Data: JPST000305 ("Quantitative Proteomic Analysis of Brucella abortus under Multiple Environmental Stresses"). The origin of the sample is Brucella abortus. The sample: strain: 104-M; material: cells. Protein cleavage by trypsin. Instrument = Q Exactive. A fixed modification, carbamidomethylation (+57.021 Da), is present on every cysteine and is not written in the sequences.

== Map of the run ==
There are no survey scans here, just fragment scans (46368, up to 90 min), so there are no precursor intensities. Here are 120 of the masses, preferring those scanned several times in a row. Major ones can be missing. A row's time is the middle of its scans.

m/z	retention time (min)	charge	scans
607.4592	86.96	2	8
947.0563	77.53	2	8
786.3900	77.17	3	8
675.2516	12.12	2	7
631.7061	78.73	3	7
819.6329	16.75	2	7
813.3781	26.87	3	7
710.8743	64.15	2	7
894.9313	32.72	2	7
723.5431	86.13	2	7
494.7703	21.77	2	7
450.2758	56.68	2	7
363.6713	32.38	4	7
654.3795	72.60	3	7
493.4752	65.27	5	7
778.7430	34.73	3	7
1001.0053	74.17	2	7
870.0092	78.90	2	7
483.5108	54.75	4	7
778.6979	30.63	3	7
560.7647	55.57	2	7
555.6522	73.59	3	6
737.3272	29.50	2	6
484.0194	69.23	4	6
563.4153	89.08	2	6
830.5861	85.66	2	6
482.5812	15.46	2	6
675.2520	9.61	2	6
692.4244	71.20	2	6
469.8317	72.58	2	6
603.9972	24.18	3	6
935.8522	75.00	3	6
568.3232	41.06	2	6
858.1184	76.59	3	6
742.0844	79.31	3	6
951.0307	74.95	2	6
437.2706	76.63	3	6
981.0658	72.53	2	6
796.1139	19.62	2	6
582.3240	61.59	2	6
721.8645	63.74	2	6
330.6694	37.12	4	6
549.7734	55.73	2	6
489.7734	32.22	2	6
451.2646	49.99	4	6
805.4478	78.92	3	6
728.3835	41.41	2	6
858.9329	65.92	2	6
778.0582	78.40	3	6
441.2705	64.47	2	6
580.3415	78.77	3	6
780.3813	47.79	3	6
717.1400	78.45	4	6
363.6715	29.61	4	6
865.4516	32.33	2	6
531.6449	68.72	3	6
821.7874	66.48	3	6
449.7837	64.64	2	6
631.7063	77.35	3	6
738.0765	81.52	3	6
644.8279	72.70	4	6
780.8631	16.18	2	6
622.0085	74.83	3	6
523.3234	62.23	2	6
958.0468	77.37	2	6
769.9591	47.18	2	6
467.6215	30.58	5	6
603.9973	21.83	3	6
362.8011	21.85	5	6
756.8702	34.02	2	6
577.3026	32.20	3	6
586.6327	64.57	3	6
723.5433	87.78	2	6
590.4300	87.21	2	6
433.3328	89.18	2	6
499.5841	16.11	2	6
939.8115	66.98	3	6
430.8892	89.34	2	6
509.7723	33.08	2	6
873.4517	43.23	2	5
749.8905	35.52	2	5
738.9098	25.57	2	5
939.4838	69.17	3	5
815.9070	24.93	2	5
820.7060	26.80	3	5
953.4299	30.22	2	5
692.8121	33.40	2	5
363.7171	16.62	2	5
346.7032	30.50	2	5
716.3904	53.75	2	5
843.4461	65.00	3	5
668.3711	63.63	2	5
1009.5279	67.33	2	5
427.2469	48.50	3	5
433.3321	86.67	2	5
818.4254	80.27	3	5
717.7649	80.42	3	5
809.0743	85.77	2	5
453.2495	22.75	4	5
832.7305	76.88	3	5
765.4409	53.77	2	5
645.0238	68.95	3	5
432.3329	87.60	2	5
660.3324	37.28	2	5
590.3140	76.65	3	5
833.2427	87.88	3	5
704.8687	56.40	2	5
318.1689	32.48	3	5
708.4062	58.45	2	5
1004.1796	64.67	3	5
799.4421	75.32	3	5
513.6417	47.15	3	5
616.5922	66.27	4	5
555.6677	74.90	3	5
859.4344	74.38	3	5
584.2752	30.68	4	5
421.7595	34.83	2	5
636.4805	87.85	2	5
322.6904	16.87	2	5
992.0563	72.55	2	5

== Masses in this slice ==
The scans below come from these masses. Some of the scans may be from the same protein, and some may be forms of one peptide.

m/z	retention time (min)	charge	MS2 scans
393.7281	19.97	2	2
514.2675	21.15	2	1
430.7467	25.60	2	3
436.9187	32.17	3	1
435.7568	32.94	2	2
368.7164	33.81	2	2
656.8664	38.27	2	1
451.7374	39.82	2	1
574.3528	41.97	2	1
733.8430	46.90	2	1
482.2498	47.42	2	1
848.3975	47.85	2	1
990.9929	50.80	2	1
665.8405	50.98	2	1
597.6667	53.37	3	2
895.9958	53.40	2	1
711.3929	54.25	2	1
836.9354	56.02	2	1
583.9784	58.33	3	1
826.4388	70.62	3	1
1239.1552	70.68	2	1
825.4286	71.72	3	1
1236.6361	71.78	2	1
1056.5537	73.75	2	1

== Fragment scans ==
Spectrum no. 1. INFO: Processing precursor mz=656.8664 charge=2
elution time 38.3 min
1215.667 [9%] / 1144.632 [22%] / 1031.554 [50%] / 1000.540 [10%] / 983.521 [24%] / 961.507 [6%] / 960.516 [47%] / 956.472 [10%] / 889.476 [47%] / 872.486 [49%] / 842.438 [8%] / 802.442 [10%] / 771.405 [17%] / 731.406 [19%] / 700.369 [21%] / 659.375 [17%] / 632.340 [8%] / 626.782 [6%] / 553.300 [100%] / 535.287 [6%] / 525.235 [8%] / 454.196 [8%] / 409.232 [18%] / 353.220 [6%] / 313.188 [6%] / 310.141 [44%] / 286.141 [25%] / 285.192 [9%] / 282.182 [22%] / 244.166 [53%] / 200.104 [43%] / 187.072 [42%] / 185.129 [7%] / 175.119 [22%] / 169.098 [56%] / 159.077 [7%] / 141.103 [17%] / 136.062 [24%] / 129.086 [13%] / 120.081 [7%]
Putative peptide: PAIAASAVAEGTVR
Assignment confidence: 0.99
From: RNA methyltransferase, TrmH family, group 3 (BruAb1_1257, Q57CN9)
Annotation: a2 at 141.103, b2 at 169.098, y1 at 175.119, b3 at 282.182, b4 at 353.220, y6 at 632.340, y7 at 731.406, y8 at 802.442, y9 at 889.476, y10 at 960.516, y11 at 1031.554, y12 at 1144.632, y13 at 1215.667

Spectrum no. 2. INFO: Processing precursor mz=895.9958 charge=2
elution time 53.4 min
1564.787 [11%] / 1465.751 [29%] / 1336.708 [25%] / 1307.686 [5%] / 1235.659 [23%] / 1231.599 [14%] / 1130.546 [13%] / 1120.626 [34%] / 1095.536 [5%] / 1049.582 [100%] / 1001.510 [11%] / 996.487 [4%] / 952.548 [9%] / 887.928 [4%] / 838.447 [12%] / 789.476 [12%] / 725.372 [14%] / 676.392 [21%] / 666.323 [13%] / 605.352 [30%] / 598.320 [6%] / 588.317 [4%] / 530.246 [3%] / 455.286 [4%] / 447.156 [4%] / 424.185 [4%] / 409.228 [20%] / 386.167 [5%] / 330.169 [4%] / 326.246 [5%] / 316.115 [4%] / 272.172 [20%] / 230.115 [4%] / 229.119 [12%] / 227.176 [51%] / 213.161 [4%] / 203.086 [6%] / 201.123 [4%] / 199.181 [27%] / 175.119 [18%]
Putative peptide: LLVETDAPYLAPVPHR
Assignment confidence: 0.99
From: Hydrolase, TatD family (BruAb1_1002, Q57DD2)
Annotation: y1 at 175.119, a2 at 199.181, internal-VE-CO at 201.123, internal-LV at 213.161, b2 at 227.176, internal-VE at 229.119, b3 at 326.246, internal-VET at 330.169, y3 at 409.228, b4 at 455.286, y5-NH3 at 588.317, y5 at 605.352, y6 at 676.392, y7 at 789.476, y8 at 952.548, y9 at 1049.582, y10 at 1120.626, y11 at 1235.659, y12 at 1336.708, y13 at 1465.751, y14 at 1564.787

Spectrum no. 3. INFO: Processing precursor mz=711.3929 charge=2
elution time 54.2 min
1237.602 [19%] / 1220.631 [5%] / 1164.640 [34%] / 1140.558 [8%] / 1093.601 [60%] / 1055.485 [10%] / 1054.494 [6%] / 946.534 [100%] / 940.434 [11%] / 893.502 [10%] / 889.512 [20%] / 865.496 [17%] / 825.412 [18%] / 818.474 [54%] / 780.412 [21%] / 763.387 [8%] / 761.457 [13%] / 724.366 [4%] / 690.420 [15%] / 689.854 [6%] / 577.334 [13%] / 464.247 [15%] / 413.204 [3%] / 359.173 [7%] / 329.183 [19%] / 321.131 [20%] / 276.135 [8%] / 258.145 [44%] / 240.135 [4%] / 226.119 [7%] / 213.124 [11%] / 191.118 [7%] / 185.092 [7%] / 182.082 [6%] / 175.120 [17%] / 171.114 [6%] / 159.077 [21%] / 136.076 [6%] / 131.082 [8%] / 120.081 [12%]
Putative peptide: SAVAFGAGALITTSR
Assignment confidence: 0.99
From: RNA methyltransferase, TrmH family, group 3 (BruAb1_1257, Q57CN9)
Annotation: imm(F) at 120.081, a2 at 131.082, b2 at 159.077, internal-AV at 171.114, y1 at 175.120, b3-H2O at 240.135, b3 at 258.145, internal-AFG at 276.135, b4 at 329.183, y4 at 464.247, y5 at 577.334, y6 at 690.420, y7 at 761.457, y8 at 818.474, y9 at 889.512, y10 at 946.534, y11 at 1093.601, y12 at 1164.640
Probably mixed in: QNRPLGNIPSLDTGLYTDR/3 at m/z 710.70, with y6 at 724.366, b7 at 780.412, y7 at 825.412, b8 at 893.502, y8 at 940.434, y10 at 1140.558, y11 at 1237.602

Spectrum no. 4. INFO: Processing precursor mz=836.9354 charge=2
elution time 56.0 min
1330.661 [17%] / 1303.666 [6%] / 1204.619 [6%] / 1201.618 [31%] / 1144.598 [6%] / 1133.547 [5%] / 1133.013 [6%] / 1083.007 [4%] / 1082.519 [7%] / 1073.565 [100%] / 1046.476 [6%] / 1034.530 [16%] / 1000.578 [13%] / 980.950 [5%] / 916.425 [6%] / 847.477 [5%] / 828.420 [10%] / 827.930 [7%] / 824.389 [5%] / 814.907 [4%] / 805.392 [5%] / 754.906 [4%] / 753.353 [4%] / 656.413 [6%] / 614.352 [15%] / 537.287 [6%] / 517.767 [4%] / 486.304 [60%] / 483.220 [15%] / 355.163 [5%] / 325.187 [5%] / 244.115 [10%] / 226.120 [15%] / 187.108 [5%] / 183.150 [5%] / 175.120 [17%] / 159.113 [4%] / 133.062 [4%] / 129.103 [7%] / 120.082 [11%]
Putative peptide: GVSVEGAPEFVDPTLR
Assignment confidence: 0.90
From: Single-stranded-DNA-specific exonuclease RecJ (recJ, Q57CM5)
Annotation: imm(F) at 120.082, a2 at 129.103, internal-VS-CO at 159.113, y1 at 175.120, internal-VS at 187.108, b3-H2O at 226.120, b4-H2O at 325.187, internal-EGAP at 355.163, y4 at 486.304, y9++ at 537.287, p-H2O++ at 827.930, p-NH3++ at 828.420, y7 at 847.477, y9 at 1073.565, y10 at 1144.598, y11 at 1201.618, y12 at 1330.661

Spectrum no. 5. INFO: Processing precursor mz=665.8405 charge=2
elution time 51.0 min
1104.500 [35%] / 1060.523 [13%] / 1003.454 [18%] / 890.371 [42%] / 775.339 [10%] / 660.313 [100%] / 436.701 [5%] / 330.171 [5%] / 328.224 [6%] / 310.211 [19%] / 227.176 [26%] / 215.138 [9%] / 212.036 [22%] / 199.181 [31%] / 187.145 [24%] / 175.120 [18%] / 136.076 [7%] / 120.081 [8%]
Putative peptide: LLTLDDPAMADR
Assignment confidence: 0.99
From: Single-stranded-DNA-specific exonuclease RecJ (recJ, Q57CM5)
Annotation: y1 at 175.120, internal-LT-CO at 187.145, a2 at 199.181, internal-LT at 215.138, b2 at 227.176, b3-H2O at 310.211, b3 at 328.224, y6 at 660.313, y7 at 775.339, y8 at 890.371, y9 at 1003.454, y10 at 1104.500

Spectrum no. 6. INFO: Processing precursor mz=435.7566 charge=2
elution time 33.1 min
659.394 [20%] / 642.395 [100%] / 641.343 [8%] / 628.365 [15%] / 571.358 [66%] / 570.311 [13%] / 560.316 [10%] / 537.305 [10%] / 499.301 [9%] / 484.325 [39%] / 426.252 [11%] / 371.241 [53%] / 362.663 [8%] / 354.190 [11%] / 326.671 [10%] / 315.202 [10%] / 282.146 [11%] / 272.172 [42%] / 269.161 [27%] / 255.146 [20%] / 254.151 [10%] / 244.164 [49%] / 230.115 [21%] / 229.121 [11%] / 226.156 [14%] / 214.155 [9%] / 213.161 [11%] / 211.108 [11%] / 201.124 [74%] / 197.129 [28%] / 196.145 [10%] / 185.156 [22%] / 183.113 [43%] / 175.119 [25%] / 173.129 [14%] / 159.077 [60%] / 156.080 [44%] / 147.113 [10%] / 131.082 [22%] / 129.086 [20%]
Putative peptide: EVASIVPR
Assignment confidence: 0.99
From: Hydrolase, TatD family (BruAb1_1002, Q57DD2)
Annotation: internal-AS-CO at 131.082, internal-AS at 159.077, y1 at 175.119, internal-VP at 197.129, a2 at 201.124, b2-H2O at 211.108, internal-IV at 213.161, b2 at 229.121, y2-NH3 at 255.146, y2 at 272.172, b3-H2O at 282.146, y3 at 371.241, y4 at 484.325, y5 at 571.358, y6 at 642.395

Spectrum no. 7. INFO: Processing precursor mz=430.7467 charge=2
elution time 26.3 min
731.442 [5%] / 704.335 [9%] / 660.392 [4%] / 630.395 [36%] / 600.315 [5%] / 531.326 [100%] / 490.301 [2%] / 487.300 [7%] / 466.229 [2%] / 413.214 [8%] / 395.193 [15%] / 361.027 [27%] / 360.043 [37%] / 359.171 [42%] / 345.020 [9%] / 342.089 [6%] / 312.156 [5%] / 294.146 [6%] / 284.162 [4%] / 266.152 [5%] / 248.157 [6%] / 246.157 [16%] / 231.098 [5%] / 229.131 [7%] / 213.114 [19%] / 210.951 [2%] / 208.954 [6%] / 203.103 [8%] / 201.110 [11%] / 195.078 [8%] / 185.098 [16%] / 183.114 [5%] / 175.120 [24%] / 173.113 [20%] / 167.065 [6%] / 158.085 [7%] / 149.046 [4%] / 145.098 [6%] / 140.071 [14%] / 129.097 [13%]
Putative peptide: ETVTALAR
Assignment confidence: 0.98
From: RNA methyltransferase, TrmH family, group 3 (BruAb1_1257, Q57CN9)
Annotation: y1 at 175.120, a2 at 203.103, y2-NH3 at 229.131, b2 at 231.098, y2 at 246.157, b3-H2O at 312.156, y5 at 531.326, y6 at 630.395, y7 at 731.442

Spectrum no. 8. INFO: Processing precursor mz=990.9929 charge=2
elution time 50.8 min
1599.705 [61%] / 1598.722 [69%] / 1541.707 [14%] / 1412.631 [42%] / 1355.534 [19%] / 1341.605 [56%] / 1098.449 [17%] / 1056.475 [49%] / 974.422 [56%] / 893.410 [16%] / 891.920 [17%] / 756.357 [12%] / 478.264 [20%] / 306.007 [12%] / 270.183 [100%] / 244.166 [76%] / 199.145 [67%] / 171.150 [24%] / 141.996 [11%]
Putative peptide: VVAIGEAGLDYHYDYAPK
Assignment confidence: 0.99
From: Hydrolase, TatD family (BruAb1_1002, Q57DD2)
Annotation: a2 at 171.150, b2 at 199.145, y2 at 244.166, b3 at 270.183, y4 at 478.264, y6 at 756.357, y16++ at 891.920, y7 at 893.410, y8 at 1056.475, y11 at 1341.605, y12 at 1412.631, y13 at 1541.707, y14 at 1598.722

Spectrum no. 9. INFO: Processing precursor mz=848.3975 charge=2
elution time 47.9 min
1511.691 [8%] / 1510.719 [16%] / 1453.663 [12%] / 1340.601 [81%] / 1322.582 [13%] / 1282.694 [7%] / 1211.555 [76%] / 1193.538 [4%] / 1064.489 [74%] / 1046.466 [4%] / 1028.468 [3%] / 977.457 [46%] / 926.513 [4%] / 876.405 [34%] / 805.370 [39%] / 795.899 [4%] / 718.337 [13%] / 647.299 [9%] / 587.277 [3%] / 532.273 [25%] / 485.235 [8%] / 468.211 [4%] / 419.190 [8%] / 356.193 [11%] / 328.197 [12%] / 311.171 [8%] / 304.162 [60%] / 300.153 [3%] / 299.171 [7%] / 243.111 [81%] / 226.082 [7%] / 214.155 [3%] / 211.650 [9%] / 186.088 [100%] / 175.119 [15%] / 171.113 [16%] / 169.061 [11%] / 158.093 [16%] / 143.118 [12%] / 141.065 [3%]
Putative peptide: NAGIEFSTASADIDER
Assignment confidence: 0.99
From: 7-methyl-GTP pyrophosphatase (BruAb1_2043, Q57AJ0)
Annotation: internal-GI-CO at 143.118, a2 at 158.093, b2-NH3 at 169.061, internal-GI at 171.113, y1 at 175.119, b2 at 186.088, b3-NH3 at 226.082, b3 at 243.111, internal-GIE at 300.153, y2 at 304.162, a4 at 328.197, b4 at 356.193, y3 at 419.190, b5-NH3 at 468.211, b5 at 485.235, y4 at 532.273, y5 at 647.299, y6 at 718.337, y7 at 805.370, y8 at 876.405, y9 at 977.457, y10-H2O at 1046.466, y10 at 1064.489, y11-H2O at 1193.538, y11 at 1211.555, y12-H2O at 1322.582, y12 at 1340.601, y14 at 1510.719

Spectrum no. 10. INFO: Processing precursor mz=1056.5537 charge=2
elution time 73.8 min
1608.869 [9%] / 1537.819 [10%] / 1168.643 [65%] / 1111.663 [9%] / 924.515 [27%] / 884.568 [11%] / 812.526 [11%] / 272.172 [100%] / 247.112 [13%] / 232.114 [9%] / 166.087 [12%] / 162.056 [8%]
Putative peptide: LEIGESDSLPFPVEIVDPR
Assignment confidence: 0.60
From: RNA methyltransferase, TrmH family, group 3 (BruAb1_1257, Q57CN9), if the peptide is right
Annotation: y2 at 272.172, y8 at 924.515, y10 at 1168.643

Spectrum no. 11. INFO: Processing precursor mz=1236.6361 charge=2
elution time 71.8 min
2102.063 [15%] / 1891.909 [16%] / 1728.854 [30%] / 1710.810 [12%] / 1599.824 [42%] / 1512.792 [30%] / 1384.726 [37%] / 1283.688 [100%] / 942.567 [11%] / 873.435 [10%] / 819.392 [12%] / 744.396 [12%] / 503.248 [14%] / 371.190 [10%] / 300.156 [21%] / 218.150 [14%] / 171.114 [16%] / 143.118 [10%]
Putative peptide: AVEAPLYESGATPEDVAQILAEAK
Assignment confidence: 0.90
From: 7-methyl-GTP pyrophosphatase (BruAb1_2043, Q57AJ0)
Annotation: a2 at 143.118, b2 at 171.114, y2 at 218.150, b3 at 300.156, b4 at 371.190, internal-PLYE at 503.248, b7 at 744.396, b8 at 873.435, y9 at 942.567, y12 at 1283.688, y13 at 1384.726, y15 at 1512.792, y16 at 1599.824, y17 at 1728.854, y18 at 1891.909, y20 at 2102.063

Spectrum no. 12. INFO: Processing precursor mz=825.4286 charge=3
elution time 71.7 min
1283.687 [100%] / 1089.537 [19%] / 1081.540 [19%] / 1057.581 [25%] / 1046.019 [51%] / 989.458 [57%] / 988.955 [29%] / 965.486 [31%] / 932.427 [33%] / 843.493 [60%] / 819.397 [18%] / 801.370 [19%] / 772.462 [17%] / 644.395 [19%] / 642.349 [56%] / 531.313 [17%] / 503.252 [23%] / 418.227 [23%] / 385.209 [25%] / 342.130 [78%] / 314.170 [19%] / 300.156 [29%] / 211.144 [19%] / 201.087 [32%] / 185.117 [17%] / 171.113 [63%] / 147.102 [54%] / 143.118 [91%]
Putative peptide: AVEAPLYESGATPEDVAQILAEAK at M+2
Assignment confidence: 0.90
From: 7-methyl-GTP pyrophosphatase (BruAb1_2043, Q57AJ0)
Annotation: a2 at 143.118, b2 at 171.113, internal-EA at 201.087, internal-PL at 211.144, b3 at 300.156, internal-LAE at 314.170, internal-PED at 342.130, internal-LAEA at 385.209, y4 at 418.227, internal-PLYE at 503.252, y5 at 531.313, y12++ at 642.349, y6 at 644.395, y7 at 772.462, y8 at 843.493, y10 at 1057.581, y12 at 1283.687

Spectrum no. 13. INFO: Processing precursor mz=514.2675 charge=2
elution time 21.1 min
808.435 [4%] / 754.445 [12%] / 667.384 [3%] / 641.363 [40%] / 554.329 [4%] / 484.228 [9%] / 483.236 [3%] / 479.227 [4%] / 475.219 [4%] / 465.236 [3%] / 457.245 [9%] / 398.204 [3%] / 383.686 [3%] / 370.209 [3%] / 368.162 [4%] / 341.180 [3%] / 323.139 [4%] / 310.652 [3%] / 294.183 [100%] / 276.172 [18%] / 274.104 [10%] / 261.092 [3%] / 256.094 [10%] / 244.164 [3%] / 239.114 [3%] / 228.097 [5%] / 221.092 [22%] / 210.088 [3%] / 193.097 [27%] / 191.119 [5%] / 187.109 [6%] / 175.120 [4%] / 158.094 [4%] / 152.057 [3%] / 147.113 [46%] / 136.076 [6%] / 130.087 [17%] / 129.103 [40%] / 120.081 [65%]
Putative peptide: none found

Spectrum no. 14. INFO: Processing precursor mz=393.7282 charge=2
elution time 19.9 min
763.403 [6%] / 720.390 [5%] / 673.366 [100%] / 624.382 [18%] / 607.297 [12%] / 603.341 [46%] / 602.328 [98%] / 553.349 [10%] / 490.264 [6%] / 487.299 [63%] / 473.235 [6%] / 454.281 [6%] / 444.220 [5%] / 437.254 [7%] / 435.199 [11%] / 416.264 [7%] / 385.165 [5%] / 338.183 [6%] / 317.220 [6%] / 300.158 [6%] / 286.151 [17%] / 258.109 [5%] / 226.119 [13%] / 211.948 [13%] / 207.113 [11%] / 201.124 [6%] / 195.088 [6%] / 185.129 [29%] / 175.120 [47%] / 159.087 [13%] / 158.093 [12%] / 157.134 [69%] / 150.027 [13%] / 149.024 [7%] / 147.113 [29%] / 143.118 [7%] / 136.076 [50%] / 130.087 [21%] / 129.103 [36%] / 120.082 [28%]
Putative peptide: IADAIQR
Assignment confidence: 0.99
From: Single-stranded-DNA-specific exonuclease RecJ (recJ, Q57CM5)
Annotation: a2 at 157.134, y1-NH3 at 158.093, y1 at 175.120, b2 at 185.129, internal-ADA at 258.109, y2-NH3 at 286.151, b3 at 300.158, y3 at 416.264, y4 at 487.299, y5 at 602.328, y6 at 673.366

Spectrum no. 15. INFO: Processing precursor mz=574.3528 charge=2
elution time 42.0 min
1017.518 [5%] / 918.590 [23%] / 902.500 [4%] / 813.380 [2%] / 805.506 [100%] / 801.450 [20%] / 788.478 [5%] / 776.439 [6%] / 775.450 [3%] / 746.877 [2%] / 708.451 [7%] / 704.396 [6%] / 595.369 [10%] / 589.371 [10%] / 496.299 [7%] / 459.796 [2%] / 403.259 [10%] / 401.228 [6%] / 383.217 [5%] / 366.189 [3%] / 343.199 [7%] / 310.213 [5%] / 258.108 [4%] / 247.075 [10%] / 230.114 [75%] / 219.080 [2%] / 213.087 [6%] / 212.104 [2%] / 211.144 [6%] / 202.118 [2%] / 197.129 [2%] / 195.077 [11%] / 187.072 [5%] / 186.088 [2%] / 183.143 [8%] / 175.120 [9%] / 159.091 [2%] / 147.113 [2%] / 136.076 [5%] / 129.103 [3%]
Putative peptide: TQLPLVIHAR
Assignment confidence: 0.99
From: Hydrolase, TatD family (BruAb1_1002, Q57DD2)
Annotation: y1 at 175.120, a2 at 202.118, internal-LP at 211.144, b2-H2O at 212.104, b2-NH3 at 213.087, b2 at 230.114, internal-PLV at 310.213, b3 at 343.199, y3-NH3 at 366.189, y3 at 383.217, y7++ at 403.259, y8++ at 459.796, y4 at 496.299, y5 at 595.369, y6 at 708.451, y7-NH3 at 788.478, y7 at 805.506, y8 at 918.590

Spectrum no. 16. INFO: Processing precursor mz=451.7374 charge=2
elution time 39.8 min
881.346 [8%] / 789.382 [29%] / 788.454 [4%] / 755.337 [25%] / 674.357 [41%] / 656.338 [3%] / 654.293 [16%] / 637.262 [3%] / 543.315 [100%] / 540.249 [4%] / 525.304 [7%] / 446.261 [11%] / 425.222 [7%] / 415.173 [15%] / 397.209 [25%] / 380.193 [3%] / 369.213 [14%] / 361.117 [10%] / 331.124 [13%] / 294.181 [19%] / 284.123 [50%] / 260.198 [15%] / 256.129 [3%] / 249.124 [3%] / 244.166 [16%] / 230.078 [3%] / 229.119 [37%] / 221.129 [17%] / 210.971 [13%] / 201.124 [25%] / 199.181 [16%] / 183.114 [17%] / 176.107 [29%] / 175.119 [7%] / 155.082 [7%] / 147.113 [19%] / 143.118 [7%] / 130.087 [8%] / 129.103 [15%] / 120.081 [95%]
Putative peptide: LDMPGEIK
Assignment confidence: 0.99
From: RNA methyltransferase, TrmH family, group 3 (BruAb1_1257, Q57CN9)
Annotation: y1-H2O at 129.103, y1-NH3 at 130.087, y1 at 147.113, a2 at 201.124, b2 at 229.119, y2 at 260.198, internal-PGE at 284.123, internal-PGEI at 397.209, y4 at 446.261, y5-H2O at 525.304, y5 at 543.315, y6 at 674.357, y7 at 789.382
Probably mixed in: FTNDMFK/2 at m/z 451.71, with b2 at 249.124, y2 at 294.181, y3 at 425.222, y4 at 540.249, y5 at 654.293, y6 at 755.337

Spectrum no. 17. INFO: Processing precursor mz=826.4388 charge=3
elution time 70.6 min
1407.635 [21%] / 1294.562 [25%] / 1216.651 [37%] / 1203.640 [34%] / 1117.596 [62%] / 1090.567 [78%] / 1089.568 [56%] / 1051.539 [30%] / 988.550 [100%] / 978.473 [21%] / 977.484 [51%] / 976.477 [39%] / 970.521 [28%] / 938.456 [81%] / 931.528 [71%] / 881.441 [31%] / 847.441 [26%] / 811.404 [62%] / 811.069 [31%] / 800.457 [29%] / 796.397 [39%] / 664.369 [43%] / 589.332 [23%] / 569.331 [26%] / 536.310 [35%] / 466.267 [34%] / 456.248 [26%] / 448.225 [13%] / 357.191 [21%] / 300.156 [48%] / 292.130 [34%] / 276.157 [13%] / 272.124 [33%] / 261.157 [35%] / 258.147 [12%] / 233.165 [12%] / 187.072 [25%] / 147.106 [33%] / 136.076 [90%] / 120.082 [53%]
Putative peptide: VGDIALSSVGAYQVEGPGIQLFEK
Assignment confidence: 0.90
From: 7-methyl-GTP pyrophosphatase (BruAb1_2043, Q57AJ0)
Annotation: imm(F) at 120.082, imm(Y) at 136.076, internal-EG at 187.072, y2-H2O at 258.147, b3 at 272.124, y2 at 276.157, internal-YQ at 292.130, internal-DIA at 300.156, b5 at 456.248, y8++ at 466.267, y4 at 536.310, b6 at 569.331, y5 at 664.369, y8 at 931.528, b11 at 970.521, y9 at 988.550, y10 at 1117.596, y11 at 1216.651

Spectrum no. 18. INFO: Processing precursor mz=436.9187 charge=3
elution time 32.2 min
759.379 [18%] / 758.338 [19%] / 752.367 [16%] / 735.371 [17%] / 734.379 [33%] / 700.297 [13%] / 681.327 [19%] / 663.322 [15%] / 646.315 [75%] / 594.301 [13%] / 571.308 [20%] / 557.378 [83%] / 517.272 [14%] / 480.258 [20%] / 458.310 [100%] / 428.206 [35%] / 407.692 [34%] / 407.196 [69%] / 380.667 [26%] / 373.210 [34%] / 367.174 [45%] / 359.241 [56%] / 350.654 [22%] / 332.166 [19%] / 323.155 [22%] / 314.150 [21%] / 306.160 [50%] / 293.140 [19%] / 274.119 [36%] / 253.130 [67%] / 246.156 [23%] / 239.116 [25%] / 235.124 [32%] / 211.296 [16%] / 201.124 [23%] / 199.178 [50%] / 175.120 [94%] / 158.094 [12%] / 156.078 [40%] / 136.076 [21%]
Putative peptide: THQLNSAVVLAR
Assignment confidence: 0.99
From: 7-methyl-GTP pyrophosphatase (BruAb1_2043, Q57AJ0)
Annotation: y1-NH3 at 158.094, y1 at 175.120, b2 at 239.116, y2 at 246.156, b6-H2O++ at 332.166, y3 at 359.241, b3 at 367.174, y4 at 458.310, b4 at 480.258, y5 at 557.378, b5 at 594.301, b6-H2O at 663.322, b6 at 681.327, b7 at 752.367

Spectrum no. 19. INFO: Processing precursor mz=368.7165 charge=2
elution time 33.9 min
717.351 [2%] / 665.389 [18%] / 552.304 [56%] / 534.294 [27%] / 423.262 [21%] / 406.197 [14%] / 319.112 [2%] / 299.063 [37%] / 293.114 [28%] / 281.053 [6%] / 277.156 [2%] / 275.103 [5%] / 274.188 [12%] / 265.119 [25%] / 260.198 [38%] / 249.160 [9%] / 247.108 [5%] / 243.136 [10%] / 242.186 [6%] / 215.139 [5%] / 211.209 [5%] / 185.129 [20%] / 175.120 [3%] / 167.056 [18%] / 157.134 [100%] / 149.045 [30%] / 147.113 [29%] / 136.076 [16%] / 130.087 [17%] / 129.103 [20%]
Putative peptide: no reliable match

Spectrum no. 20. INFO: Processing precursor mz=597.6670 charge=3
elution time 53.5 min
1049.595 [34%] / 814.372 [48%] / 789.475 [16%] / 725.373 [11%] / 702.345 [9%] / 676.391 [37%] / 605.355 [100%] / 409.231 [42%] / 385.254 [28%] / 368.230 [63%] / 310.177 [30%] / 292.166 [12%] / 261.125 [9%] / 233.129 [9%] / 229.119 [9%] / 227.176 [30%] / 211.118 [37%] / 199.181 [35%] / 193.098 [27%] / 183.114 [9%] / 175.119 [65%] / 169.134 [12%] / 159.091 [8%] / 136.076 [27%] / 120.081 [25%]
Same neutral mass as scan 2, at another charge and at about the same time. Recurring here: that scan's b2, y1, y3, y5, y6, y7 and y9.
Putative peptide: LLVETDAPYLAPVPHR
Assignment confidence: 0.90
From: Hydrolase, TatD family (BruAb1_1002, Q57DD2)
Annotation: imm(Y) at 136.076, y1 at 175.119, a2 at 199.181, b2 at 227.176, internal-VE at 229.119, internal-PY-CO at 233.129, internal-PY at 261.125, y3 at 409.231, y5 at 605.355, y6 at 676.391, y7 at 789.475, y9 at 1049.595

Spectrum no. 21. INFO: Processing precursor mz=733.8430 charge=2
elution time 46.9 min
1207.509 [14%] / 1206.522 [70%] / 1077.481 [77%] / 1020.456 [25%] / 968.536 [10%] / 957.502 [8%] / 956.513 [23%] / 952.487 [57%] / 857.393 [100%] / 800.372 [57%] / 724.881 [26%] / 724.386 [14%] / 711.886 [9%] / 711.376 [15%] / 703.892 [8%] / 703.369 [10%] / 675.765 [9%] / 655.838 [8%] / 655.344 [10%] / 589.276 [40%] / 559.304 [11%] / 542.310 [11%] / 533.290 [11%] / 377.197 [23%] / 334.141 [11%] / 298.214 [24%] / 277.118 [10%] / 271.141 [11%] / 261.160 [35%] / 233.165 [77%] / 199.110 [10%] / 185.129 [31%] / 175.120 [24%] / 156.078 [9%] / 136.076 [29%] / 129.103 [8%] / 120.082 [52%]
Putative peptide: IFEGYGPNPDAMR
Assignment confidence: 0.99
From: Single-stranded-DNA-specific exonuclease RecJ (recJ, Q57CM5)
Annotation: imm(F) at 120.082, imm(Y) at 136.076, y1 at 175.120, a2 at 233.165, b2 at 261.160, internal-FE at 277.118, internal-FEG at 334.141, y3 at 377.197, y5 at 589.276, y7 at 800.372, y8 at 857.393, y9 at 1020.456, y10 at 1077.481, y11 at 1206.522

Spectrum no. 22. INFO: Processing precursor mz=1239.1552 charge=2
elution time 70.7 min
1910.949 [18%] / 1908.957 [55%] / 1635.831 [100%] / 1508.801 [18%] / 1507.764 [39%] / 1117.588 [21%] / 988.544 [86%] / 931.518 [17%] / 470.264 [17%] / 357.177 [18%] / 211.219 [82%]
Same neutral mass as scan 17, at another charge and at about the same time. Shared peaks include scan 17's y8, y9 and y10.
Putative peptide: VGDIALSSVGAYQVEGPGIQLFEK
Assignment confidence: 0.90
From: 7-methyl-GTP pyrophosphatase (BruAb1_2043, Q57AJ0)
Annotation: internal-QVE at 357.177, y8 at 931.518, y9 at 988.544, y10 at 1117.588, y13 at 1507.764, y15 at 1635.831, y18 at 1908.957

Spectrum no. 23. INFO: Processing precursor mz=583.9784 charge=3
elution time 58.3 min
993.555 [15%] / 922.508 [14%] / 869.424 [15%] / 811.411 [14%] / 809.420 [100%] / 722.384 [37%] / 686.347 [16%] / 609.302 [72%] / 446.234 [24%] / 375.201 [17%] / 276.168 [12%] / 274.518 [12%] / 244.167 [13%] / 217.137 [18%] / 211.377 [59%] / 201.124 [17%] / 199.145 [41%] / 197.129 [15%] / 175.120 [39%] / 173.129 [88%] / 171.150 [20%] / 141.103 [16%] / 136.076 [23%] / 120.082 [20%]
Putative peptide: SLNVSNAAAISLYAAER
Assignment confidence: 0.99
From: RNA methyltransferase, TrmH family, group 3 (BruAb1_1257, Q57CN9)
Annotation: imm(Y) at 136.076, a2 at 173.129, y1 at 175.120, b2 at 201.124, y3 at 375.201, y4 at 446.234, y5 at 609.302, b7 at 686.347, y6 at 722.384, y7 at 809.420, b9-NH3 at 811.411, y8 at 922.508, y9 at 993.555

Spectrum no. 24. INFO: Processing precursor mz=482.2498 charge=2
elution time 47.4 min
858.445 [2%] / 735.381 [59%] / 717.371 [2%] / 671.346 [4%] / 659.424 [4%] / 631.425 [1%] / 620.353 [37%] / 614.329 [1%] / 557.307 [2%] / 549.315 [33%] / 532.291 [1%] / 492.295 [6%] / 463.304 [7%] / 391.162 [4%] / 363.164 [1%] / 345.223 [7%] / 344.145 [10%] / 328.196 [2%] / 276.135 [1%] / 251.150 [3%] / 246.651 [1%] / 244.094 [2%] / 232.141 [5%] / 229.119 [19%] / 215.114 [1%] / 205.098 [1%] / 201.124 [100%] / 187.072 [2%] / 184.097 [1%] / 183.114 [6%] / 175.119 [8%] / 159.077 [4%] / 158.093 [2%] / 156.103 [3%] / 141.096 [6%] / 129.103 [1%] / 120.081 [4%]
Putative peptide: DLDAGFIGR
Assignment confidence: 0.99
From: 7-methyl-GTP pyrophosphatase (BruAb1_2043, Q57AJ0)
Annotation: imm(F) at 120.081, y1-NH3 at 158.093, internal-DA-CO at 159.077, y1 at 175.119, internal-DA at 187.072, a2 at 201.124, internal-GF at 205.098, y2-NH3 at 215.114, b2 at 229.119, y2 at 232.141, internal-DAG at 244.094, y4++ at 246.651, internal-AGF at 276.135, y3-NH3 at 328.196, b3 at 344.145, y3 at 345.223, internal-DAGF at 391.162, y4 at 492.295, y5-NH3 at 532.291, y5 at 549.315, y6 at 620.353, y7-H2O at 717.371, y7 at 735.381
Probably mixed in: HIVLPVIGGPGQQK/3 at m/z 481.62, with b2 at 251.150, b4 at 463.304, y5 at 557.307, y6 at 614.329, b6 at 659.424, y7 at 671.346

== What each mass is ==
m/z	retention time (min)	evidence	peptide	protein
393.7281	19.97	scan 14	IADAIQR	recJ
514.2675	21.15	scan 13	unknown	-
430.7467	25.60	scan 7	ETVTALAR	RNA methyltransferase, TrmH family, group 3 (Q57CN9)
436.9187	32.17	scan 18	THQLNSAVVLAR	BruAb1_2043
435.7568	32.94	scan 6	EVASIVPR	Hydrolase, TatD family (Q57DD2)
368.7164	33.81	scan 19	unknown	-
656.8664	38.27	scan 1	PAIAASAVAEGTVR	RNA methyltransferase, TrmH family, group 3 (Q57CN9)
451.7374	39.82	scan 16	LDMPGEIK	RNA methyltransferase, TrmH family, group 3 (Q57CN9)
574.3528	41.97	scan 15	TQLPLVIHAR	Hydrolase, TatD family (Q57DD2)
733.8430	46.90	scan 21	IFEGYGPNPDAMR	recJ
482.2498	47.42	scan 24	DLDAGFIGR	BruAb1_2043
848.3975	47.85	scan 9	NAGIEFSTASADIDER	BruAb1_2043
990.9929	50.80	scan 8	VVAIGEAGLDYHYDYAPK	Hydrolase, TatD family (Q57DD2)
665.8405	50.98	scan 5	LLTLDDPAMADR	recJ
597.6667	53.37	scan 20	LLVETDAPYLAPVPHR	Hydrolase, TatD family (Q57DD2)
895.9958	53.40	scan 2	LLVETDAPYLAPVPHR	Hydrolase, TatD family (Q57DD2)
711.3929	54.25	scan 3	SAVAFGAGALITTSR	RNA methyltransferase, TrmH family, group 3 (Q57CN9)
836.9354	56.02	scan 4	GVSVEGAPEFVDPTLR	recJ
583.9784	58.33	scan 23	SLNVSNAAAISLYAAER	RNA methyltransferase, TrmH family, group 3 (Q57CN9)
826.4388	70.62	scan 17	VGDIALSSVGAYQVEGPGIQLFEK	BruAb1_2043
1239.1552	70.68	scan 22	VGDIALSSVGAYQVEGPGIQLFEK	BruAb1_2043
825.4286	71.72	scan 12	AVEAPLYESGATPEDVAQILAEAK at M+2	BruAb1_2043
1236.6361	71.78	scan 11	AVEAPLYESGATPEDVAQILAEAK	BruAb1_2043
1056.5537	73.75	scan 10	LEIGESDSLPFPVEIVDPR (uncertain)	RNA methyltransferase, TrmH family, group 3 (Q57CN9), if the peptide is right

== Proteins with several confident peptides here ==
- Scans 1, 3, 7, 16 and 23: 5 peptides of RNA methyltransferase, TrmH family, group 3 (BruAb1_1257, Q57CN9). These scans cover residues 40-53, 156-170 and 249-281 of its 286 residues. Scan 10 may belong here too.
- Scans 2, 6, 8, 15 and 20: 4 peptides of Hydrolase, TatD family (BruAb1_1002, Q57DD2). These scans cover residues 87-104, 121-130, 189-196 and 199-214 of its 263 residues.
- Scans 4, 5, 14 and 21: 4 peptides of Single-stranded-DNA-specific exonuclease RecJ (recJ, Q57CM5). These scans cover residues 52-67, 86-92, 132-144 and 321-332 of its 594 residues.
- Scans 9, 11, 12, 17, 18, 22 and 24: 5 peptides of 7-methyl-GTP pyrophosphatase (BruAb1_2043, Q57AJ0). These scans cover residues 20-59, 106-117, 135-143 and 148-171 of its 199 residues.